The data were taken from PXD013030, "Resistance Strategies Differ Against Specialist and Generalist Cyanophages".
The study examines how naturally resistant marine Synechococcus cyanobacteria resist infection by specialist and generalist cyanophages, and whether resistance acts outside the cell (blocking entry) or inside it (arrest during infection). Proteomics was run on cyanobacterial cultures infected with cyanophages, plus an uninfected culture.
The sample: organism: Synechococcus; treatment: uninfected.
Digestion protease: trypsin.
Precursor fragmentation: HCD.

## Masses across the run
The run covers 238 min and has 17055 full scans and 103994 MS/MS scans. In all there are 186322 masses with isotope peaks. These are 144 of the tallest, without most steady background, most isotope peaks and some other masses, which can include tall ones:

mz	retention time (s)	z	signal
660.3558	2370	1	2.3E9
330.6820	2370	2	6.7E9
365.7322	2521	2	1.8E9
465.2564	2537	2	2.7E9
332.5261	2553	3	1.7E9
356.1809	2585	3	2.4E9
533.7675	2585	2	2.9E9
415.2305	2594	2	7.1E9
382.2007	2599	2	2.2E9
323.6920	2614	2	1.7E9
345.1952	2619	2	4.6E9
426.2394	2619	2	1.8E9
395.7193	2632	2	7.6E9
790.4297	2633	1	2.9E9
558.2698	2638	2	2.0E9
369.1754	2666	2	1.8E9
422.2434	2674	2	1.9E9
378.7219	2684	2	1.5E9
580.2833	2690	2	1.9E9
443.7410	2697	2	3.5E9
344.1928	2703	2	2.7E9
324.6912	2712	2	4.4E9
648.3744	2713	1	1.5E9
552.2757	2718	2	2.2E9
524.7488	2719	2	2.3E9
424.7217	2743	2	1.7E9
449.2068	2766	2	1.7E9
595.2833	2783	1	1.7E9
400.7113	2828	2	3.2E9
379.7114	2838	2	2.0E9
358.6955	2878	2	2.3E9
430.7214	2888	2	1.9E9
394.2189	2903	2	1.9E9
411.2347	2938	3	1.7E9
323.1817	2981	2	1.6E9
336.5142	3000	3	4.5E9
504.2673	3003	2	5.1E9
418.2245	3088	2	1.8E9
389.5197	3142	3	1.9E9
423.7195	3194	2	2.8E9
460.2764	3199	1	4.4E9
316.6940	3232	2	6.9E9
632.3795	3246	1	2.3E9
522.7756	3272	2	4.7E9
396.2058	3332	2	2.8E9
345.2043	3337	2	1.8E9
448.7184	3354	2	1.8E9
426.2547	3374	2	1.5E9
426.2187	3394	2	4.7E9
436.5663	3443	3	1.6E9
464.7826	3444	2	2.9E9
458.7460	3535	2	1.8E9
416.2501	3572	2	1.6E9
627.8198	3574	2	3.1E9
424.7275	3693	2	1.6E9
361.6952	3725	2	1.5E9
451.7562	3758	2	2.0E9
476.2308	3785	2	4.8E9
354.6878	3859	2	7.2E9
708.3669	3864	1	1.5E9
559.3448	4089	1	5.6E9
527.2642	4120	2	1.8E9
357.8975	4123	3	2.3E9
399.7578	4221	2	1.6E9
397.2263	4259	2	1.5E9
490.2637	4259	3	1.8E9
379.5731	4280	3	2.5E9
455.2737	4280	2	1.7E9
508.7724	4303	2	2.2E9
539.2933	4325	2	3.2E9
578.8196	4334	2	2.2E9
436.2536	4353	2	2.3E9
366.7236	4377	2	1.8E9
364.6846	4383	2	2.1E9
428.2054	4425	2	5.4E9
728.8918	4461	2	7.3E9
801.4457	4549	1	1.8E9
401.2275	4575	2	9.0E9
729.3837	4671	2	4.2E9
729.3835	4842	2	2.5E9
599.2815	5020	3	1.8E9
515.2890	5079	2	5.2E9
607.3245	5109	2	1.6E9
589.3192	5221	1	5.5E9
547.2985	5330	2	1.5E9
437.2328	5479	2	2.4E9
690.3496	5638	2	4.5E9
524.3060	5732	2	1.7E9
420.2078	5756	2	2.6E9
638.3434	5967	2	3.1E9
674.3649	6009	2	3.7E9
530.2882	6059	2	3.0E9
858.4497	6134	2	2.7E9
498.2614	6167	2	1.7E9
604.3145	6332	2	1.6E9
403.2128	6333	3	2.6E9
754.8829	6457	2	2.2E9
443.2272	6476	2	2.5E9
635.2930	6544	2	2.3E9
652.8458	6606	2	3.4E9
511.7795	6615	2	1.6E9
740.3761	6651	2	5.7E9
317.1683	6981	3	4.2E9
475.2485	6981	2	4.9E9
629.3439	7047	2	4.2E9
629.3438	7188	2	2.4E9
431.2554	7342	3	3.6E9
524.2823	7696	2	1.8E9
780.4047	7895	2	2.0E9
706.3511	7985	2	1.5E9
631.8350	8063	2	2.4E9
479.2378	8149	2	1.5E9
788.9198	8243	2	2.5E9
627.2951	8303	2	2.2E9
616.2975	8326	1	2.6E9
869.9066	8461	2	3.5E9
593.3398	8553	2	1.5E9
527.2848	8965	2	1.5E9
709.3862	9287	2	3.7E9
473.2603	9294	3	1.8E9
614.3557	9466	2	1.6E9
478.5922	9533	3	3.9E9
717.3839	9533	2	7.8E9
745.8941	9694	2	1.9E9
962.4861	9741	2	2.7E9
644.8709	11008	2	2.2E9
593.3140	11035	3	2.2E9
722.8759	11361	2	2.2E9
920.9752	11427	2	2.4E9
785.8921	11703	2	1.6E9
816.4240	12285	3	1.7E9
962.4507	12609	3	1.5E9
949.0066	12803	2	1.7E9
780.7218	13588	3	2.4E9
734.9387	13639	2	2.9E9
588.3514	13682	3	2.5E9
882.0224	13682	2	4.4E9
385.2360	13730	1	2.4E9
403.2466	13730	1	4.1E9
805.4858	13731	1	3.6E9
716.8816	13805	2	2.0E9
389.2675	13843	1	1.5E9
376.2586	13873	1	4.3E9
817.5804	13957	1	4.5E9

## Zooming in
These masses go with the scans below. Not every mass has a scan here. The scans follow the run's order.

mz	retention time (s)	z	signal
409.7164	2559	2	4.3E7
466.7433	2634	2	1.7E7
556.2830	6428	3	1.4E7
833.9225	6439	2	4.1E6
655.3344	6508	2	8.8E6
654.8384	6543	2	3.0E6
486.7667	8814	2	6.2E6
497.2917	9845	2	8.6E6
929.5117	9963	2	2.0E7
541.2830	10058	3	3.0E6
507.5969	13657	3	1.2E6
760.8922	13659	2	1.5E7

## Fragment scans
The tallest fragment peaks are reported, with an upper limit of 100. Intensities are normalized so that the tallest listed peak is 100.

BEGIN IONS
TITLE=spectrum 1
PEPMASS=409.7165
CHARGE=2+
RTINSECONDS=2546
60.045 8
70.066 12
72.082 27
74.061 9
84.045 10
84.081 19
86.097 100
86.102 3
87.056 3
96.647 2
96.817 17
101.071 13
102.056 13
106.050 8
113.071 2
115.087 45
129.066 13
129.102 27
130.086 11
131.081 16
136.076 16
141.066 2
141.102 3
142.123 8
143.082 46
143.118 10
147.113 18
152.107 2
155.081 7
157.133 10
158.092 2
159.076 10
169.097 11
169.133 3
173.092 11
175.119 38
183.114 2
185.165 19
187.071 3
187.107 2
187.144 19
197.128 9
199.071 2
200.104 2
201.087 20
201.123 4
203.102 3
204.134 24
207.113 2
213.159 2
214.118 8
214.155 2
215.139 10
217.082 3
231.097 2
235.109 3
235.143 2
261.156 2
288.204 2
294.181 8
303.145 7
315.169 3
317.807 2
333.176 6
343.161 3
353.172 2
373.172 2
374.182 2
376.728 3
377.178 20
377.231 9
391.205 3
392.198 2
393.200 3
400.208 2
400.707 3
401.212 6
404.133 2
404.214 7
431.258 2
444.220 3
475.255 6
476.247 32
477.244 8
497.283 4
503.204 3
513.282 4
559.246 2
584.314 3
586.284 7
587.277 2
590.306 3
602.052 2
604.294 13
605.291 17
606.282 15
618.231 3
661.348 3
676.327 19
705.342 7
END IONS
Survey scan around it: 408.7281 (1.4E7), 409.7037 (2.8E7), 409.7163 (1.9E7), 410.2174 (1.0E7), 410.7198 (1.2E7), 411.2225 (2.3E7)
Assigned peaks:
y1 +K	147.113
y2 +E[Carbamidomethyl]	333.176
y3 +A	404.214
y4 +A	475.255
y5 +E	604.294
y6 +T	705.342
y6++	353.172
b2 +LT	215.139
y1-H2O	129.102
y1-NH3	130.086
y2-H2O	315.169
y5-H2O	586.284
b2-H2O	197.128
a2	187.144
prec-H2O++	400.707
internal TEAA	373.172
Imm-T	74.061
Imm-E-H2O	84.045
Imm-K-NH3	84.081
Imm-L/I	86.097
Imm-E	102.056
Candidate: LTEAAE[Carbamidomethyl]K - moderate, 75%

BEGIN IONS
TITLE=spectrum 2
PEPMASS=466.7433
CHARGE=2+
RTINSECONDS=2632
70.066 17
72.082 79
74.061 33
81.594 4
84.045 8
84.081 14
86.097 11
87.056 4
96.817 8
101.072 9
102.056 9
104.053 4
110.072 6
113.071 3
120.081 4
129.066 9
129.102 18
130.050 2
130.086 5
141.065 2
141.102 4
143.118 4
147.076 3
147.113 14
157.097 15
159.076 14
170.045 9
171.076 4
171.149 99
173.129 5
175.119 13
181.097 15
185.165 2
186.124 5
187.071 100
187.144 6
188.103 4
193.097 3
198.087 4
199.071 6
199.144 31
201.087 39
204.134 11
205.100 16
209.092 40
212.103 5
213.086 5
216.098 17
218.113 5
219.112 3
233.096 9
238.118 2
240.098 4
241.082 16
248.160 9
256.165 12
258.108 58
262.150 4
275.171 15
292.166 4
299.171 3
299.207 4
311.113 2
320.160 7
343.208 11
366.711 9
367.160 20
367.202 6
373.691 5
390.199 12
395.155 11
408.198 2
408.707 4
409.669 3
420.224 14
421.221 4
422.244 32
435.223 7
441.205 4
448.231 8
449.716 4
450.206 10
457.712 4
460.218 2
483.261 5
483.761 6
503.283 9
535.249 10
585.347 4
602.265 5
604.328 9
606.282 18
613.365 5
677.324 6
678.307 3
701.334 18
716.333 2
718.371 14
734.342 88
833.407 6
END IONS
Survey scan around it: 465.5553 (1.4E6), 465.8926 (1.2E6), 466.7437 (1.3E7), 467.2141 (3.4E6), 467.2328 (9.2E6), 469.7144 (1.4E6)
Assigned peaks:
y1 +R	175.119
y2 +S	262.150
y4 +SA	420.224
y5 +D	535.249
y6 +A	606.282
y7 +A	677.324
y8 +G	734.342
y9 +V	833.407
b2 +VV	199.144
b3 +G	256.165
y8-H2O	716.333
y9-H2O++	408.198
a2	171.149
internal AAD	258.108
internal VGAA	299.171
Imm-V	72.082
Candidate: VVGAADSASR - very strong, 99%

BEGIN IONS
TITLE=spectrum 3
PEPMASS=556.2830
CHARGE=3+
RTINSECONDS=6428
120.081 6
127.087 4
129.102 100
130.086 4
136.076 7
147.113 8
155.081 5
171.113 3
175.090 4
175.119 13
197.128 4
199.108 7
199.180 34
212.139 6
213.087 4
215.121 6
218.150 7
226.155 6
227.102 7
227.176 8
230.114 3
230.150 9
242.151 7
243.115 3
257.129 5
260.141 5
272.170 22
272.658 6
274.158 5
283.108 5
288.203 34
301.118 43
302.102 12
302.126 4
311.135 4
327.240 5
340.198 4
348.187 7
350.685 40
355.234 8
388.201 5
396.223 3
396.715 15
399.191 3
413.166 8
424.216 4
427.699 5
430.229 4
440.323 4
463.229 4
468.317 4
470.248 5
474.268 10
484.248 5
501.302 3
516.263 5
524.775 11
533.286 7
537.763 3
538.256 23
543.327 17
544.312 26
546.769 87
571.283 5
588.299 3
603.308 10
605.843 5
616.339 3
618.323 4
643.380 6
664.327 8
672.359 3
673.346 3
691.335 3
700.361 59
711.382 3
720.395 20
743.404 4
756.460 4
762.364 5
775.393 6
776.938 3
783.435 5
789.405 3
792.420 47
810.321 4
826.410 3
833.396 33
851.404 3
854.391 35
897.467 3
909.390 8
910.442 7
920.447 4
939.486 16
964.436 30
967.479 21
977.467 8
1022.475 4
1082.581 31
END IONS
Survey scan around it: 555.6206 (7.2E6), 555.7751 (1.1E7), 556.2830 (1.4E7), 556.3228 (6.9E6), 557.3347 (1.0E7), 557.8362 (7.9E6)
Assigned peaks:
y1 +R	175.119
y2 +I	288.203
y4 +AD	474.268
y5 +E	603.308
y6 +P	700.361
y6++	350.685
b5	571.283
b7++ +EP	399.191
b8 +G	854.391
b8++	427.699
b9 +L	967.479
b9++	484.248
a9	939.486
internal PEAD	413.166
Candidate: LERGDEPGLPEADIR - very strong, 99%
Likely also present: LIGATKPLEAEPGTIR (3+, m/z 555.99): b2 227.176, b4 355.234, y5 543.327, y7 743.404, y10 1082.581

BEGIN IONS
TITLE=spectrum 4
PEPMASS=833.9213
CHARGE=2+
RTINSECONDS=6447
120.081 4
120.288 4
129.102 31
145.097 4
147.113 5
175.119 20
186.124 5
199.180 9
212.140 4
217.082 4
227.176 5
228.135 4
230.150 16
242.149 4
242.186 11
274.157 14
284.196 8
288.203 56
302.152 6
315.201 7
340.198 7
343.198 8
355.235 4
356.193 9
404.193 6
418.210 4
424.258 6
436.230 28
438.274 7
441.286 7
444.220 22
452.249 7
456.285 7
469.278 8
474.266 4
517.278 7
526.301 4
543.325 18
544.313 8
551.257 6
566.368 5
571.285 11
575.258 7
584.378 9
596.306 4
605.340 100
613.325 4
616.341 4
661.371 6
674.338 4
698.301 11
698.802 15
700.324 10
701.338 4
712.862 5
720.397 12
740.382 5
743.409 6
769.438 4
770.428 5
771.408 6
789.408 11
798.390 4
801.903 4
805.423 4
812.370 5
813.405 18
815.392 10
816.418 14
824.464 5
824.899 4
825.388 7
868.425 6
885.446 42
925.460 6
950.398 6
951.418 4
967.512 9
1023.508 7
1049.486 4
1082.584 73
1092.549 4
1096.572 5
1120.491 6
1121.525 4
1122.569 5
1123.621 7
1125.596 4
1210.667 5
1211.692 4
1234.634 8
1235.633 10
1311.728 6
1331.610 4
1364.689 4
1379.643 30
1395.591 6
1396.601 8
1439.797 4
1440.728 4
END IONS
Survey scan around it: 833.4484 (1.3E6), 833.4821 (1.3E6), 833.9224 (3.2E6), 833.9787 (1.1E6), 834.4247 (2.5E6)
Same neutral mass as scan 3, at another charge and at about the same time. Shared peaks include scan 3's b5, y1, y2 and y4.
Assigned peaks:
y1 +R	175.119
y2 +I	288.203
y4 +AD	474.266
y9	967.512
y10 +E	1096.572
y13++ +RGD	712.862
b5	571.285
b6 +E	700.324
b13	1379.643
Candidate: LERGDEPGLPEADIR - strong, 90%
Likely also present: LIGATKPLEAEPGTIR (2+, m/z 833.48): b2 227.176, b3 284.196, b4 355.235, b5 456.285, y5 543.325, b6 584.378, y7 743.409, y10 1082.584, y12 1311.728

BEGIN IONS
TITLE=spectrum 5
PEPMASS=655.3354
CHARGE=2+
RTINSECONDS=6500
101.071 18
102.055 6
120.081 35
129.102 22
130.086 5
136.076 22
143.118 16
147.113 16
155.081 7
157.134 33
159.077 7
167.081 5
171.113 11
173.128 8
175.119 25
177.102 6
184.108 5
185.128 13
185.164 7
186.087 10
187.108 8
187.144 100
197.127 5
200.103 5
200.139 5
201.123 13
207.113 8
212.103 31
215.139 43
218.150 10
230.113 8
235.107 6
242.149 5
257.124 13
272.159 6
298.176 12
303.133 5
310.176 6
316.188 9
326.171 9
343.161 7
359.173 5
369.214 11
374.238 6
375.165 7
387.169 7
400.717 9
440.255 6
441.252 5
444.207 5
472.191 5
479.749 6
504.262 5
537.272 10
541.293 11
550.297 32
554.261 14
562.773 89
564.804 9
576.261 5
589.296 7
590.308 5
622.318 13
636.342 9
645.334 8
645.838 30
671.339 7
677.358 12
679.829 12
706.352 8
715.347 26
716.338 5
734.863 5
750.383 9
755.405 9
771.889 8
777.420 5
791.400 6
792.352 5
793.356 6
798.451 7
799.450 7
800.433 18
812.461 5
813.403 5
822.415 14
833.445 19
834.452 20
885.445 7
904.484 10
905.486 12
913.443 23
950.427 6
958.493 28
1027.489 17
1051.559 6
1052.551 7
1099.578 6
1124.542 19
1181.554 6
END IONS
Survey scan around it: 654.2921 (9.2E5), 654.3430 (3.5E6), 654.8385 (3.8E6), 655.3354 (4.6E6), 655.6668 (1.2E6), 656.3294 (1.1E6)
Assigned peaks:
y1 +R	175.119
y6	677.358
y8 +GV	833.445
y9 +A	904.484
y10 +F	1051.559
y12++ +GA	590.308
b2 +QG	186.087
b3 +A	257.124
b4-NH3	387.169
a1	101.071
prec-H2O++	645.334
Imm-F	120.081
prec-H2O++ iso1	645.838
y8 iso1	834.452
y9 iso1	905.486
Candidate: QGAFAGVSIQSSR via the M+2 peak - moderate, 65%

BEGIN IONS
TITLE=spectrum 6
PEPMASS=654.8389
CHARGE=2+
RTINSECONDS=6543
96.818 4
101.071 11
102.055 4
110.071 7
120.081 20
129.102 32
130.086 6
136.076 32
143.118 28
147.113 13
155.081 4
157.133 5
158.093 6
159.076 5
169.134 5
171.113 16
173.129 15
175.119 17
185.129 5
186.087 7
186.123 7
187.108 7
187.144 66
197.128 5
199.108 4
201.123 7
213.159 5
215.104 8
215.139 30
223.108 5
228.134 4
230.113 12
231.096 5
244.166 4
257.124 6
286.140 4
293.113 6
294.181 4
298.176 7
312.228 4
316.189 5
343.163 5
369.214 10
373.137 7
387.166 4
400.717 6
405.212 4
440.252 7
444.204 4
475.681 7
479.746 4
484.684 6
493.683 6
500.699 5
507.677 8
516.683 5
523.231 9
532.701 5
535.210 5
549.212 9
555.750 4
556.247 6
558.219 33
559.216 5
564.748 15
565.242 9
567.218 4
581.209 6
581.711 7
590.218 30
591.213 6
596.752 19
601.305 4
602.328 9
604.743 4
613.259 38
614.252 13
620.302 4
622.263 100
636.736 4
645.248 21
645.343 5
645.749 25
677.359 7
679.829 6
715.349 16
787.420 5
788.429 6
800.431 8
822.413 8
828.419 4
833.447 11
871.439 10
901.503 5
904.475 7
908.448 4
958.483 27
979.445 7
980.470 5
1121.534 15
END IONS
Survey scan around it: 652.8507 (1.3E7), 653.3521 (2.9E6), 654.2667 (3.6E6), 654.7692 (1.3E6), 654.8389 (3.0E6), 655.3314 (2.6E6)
Assigned peaks:
y1 +R	175.119
y6	677.359
y8 +GV	833.447
b2 +QG	186.087
b3 +A	257.124
b4-NH3	387.166
a1	101.071
a2	158.093
Imm-F	120.081
Candidate: QGAFAGVSIQSSR via the M+1 peak - weak, 55%

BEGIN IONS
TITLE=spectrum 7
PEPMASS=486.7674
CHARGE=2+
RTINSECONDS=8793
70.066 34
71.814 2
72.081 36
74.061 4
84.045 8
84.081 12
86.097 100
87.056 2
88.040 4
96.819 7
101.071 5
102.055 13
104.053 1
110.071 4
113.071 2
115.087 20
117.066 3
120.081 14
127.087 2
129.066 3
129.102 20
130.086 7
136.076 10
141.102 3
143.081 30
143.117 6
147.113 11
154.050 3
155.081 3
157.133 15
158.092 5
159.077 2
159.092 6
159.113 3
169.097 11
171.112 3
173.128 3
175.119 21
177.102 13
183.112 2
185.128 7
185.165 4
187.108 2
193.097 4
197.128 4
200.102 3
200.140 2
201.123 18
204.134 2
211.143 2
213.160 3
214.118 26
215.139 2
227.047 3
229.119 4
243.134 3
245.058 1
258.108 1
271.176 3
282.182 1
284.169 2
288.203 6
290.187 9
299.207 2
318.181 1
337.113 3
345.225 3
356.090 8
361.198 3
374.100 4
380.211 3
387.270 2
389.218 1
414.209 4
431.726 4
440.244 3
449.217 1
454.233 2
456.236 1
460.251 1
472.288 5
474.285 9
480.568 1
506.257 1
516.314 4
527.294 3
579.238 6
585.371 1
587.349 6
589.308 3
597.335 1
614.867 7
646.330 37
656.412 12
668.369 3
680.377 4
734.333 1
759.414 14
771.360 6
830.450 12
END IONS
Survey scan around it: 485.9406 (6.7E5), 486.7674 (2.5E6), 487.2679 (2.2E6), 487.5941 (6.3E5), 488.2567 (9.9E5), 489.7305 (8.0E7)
Assigned peaks:
y1 +R	175.119
y2 +W	361.198
y3 +L	474.285
y4 +D	589.308
y5 +G	646.330
y6 +L	759.414
y6++	380.211
y7 +A	830.450
b2 +AA	143.081
b3 +A	214.118
y1-NH3	158.092
a2	115.087
Imm-L/I	86.097
Imm-D	88.040
Imm-W	159.092
Candidate: AAALGDLWR - very strong, 99%

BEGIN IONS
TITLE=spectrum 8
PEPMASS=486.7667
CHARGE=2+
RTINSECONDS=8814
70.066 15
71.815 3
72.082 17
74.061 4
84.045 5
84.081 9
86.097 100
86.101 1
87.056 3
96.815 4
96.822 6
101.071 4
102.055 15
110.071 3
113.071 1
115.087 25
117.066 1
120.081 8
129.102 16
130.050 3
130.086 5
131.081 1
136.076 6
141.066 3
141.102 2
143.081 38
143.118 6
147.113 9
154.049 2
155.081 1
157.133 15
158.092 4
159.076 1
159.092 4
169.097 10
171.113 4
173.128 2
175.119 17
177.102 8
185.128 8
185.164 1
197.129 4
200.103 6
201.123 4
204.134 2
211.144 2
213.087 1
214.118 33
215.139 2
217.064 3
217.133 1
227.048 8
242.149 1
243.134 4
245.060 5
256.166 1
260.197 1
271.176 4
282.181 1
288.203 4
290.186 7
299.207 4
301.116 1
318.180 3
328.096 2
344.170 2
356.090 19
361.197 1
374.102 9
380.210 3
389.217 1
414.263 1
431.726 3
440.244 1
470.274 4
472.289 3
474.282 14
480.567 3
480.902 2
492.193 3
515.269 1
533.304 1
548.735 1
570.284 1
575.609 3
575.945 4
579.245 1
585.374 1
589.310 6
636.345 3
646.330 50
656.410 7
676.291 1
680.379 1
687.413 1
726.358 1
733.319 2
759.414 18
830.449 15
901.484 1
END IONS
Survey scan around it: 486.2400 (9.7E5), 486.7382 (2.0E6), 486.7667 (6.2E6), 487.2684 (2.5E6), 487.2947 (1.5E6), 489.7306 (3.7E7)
Same precursor as scan 7 and at about the same time. Recurring here: that scan's y1, y2, y3, y4, y5, y6, y6++ and y7.
Assigned peaks:
y1 +R	175.119
y2 +W	361.197
y3 +L	474.282
y4 +D	589.310
y5 +G	646.330
y6 +L	759.414
y6++	380.210
y7 +A	830.449
y8 +A	901.484
b2 +AA	143.081
b3 +A	214.118
y1-NH3	158.092
y2-NH3	344.170
a2	115.087
internal LG-CO	143.118
internal AL-CO	157.133
internal LG	171.113
internal AL	185.128
internal ALG	242.149
internal AAL	256.166
Imm-L/I	86.097
Imm-W	159.092
Candidate: AAALGDLWR - very strong, 99%

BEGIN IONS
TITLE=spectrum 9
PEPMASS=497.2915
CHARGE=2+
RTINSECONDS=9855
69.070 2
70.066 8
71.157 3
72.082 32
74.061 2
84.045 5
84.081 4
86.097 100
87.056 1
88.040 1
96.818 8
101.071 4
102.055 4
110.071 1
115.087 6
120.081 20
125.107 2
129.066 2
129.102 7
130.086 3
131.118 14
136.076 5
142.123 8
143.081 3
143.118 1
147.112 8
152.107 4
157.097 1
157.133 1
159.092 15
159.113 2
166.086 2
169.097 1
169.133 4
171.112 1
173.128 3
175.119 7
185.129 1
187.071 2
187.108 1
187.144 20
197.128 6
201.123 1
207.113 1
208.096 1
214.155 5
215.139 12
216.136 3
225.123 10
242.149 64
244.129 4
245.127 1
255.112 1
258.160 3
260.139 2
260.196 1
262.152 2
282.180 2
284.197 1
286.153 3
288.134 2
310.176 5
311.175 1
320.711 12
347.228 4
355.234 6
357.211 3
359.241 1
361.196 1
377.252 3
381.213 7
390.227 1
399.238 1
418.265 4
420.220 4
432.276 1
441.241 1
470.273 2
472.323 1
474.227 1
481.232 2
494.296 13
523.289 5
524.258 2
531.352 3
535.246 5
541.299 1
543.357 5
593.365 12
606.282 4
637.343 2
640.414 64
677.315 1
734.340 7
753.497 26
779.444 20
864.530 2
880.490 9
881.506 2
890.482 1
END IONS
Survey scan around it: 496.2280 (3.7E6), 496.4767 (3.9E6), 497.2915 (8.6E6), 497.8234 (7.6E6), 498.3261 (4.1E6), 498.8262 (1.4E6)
Assigned peaks:
y1 +K	147.112
y2 +Y	310.176
y3 +A	381.213
y4 +L	494.296
y5 +V	593.365
y6 +W	779.444
y6++	390.227
y7 +T	880.490
b2 +LT	215.139
y1-H2O	129.102
y1-NH3	130.086
b2-H2O	197.128
a2	187.144
internal VLA	284.197
internal WVL	399.238
internal WVLA	470.273
Imm-V	72.082
Imm-T	74.061
Imm-K-NH3	84.081
Imm-L/I	86.097
Imm-Y	136.076
Imm-W	159.092
Candidate: LTWVLAYK - very strong, 99%

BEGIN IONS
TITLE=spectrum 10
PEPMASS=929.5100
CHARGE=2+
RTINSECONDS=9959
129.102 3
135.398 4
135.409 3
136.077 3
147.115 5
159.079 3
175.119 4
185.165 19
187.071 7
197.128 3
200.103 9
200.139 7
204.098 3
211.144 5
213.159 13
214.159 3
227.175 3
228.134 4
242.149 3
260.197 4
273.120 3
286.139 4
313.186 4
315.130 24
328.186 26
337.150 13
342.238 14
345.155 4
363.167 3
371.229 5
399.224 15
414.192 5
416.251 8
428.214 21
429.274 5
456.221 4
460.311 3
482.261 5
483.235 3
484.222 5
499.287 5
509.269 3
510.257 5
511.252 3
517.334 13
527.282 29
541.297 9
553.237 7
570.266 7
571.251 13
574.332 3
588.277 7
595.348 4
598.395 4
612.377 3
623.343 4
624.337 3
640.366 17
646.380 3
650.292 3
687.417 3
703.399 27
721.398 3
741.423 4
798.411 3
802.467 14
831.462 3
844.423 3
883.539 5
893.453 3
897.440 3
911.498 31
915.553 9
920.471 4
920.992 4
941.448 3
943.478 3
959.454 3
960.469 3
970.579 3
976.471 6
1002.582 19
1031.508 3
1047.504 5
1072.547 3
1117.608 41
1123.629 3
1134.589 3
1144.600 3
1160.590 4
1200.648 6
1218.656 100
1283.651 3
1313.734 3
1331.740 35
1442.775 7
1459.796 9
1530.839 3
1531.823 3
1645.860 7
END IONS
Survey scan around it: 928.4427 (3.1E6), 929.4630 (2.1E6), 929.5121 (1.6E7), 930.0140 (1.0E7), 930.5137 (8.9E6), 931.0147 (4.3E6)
Assigned peaks: -
Candidate: no reliable match

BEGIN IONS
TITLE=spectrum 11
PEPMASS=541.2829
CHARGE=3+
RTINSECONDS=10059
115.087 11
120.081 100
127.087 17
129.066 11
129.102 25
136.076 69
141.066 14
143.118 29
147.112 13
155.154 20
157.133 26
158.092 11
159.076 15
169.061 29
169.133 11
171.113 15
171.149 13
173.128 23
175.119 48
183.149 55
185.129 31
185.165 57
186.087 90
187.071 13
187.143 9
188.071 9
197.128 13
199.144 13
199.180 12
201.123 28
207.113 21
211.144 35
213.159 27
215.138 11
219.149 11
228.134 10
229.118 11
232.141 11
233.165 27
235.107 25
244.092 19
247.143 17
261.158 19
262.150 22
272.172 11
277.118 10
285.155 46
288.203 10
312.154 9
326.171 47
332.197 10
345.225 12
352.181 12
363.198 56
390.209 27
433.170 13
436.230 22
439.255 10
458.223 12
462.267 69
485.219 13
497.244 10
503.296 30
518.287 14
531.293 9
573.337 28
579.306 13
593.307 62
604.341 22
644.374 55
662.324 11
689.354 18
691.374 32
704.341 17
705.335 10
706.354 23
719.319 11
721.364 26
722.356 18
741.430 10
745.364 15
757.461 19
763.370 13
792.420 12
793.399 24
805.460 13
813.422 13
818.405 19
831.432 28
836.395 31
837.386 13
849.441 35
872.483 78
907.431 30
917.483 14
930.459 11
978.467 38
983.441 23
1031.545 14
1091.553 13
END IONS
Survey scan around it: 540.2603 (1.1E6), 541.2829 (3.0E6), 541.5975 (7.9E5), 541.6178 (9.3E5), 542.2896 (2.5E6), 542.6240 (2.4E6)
Assigned peaks:
y1 +R	175.119
y2 +S	262.150
y3 +T	363.198
y4 +V	462.267
y5 +M	593.307
y6 +Q	721.364
y7 +D	836.395
y8 +A	907.431
y9 +A	978.467
y10 +L	1091.553
b2 +GQ	186.087
b3 +V	285.155
b5 +VF	531.293
b6 +L	644.374
y6-NH3	704.341
y6-H2O++	352.181
b2-NH3	169.061
a2	158.092
a5	503.296
internal FLA	332.197
Imm-F	120.081
Candidate: GQVVFLAADQMVTSR - very strong, 99%

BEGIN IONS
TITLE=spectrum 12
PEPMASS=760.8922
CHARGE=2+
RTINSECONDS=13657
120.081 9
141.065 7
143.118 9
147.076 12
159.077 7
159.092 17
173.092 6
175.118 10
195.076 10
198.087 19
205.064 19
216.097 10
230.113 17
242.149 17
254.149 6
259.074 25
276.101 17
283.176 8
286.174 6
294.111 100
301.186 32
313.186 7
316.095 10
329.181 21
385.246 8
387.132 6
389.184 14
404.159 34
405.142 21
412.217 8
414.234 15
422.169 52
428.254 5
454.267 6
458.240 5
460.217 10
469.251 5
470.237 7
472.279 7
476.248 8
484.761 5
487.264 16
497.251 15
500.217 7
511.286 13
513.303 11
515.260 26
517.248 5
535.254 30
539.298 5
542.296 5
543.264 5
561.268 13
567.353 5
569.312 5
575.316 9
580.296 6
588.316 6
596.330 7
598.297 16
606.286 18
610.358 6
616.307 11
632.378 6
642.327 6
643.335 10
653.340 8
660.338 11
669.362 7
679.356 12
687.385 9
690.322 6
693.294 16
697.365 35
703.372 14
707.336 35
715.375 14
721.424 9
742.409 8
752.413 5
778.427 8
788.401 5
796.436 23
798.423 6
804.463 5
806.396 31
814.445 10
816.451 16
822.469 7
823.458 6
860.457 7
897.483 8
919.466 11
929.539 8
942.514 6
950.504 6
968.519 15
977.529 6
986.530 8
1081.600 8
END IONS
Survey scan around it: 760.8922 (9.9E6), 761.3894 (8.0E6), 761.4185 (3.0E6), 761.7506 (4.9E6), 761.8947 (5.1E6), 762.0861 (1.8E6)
Assigned peaks:
y2 +GA	147.076
y3 +M[Oxidation]	294.111
y4 +Q	422.169
y5 +L	535.254
y6 +A	606.286
y7 +T	707.336
b2 +GT	159.077
b3 +G	216.097
b4 +L	329.181
b5 +W	515.260
b6 +T	616.307
b7 +V	715.375
b8 +V	814.445
b10 +TA	986.530
y3-CH4SO	230.113
y3-H2O	276.101
y4-H2O	404.159
y4-NH3	405.142
y6-CH4SO	542.296
y7-CH4SO	643.335
y8-CH4SO	742.409
y8-H2O	788.401
b2-H2O	141.065
b3-H2O	198.087
b5-H2O	497.251
b6-H2O	598.297
b7-H2O	697.365
b8-H2O	796.436
b9-H2O	897.483
b10-H2O	968.519
b11-H2O	1081.600
a4	301.186
a5	487.264
a6	588.316
a7	687.385
internal TA	173.092
internal M[Oxidation]G	205.064
internal LQ	242.149
internal TAL	286.174
internal ALQ	313.186
internal VTAL	385.246
internal LQM[Oxidation]	389.184
internal TALQ	414.234
internal TGLW	458.240
Imm-W	159.092
Candidate: GTGLWTVVTALQM[Oxidation]GA - very strong, 99%

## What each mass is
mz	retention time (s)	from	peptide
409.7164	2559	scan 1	LTEAAE[Carbamidomethyl]K (uncertain)
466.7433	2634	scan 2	VVGAADSASR
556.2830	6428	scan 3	LERGDEPGLPEADIR
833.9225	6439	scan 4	LERGDEPGLPEADIR
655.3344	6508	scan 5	QGAFAGVSIQSSR via the M+2 peak (uncertain)
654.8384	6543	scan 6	QGAFAGVSIQSSR via the M+1 peak (uncertain)
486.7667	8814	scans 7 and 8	AAALGDLWR
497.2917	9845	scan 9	LTWVLAYK
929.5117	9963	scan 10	unassigned
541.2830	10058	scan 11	GQVVFLAADQMVTSR
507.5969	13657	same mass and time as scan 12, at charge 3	GTGLWTVVTALQM[Oxidation]GA
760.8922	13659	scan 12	GTGLWTVVTALQM[Oxidation]GA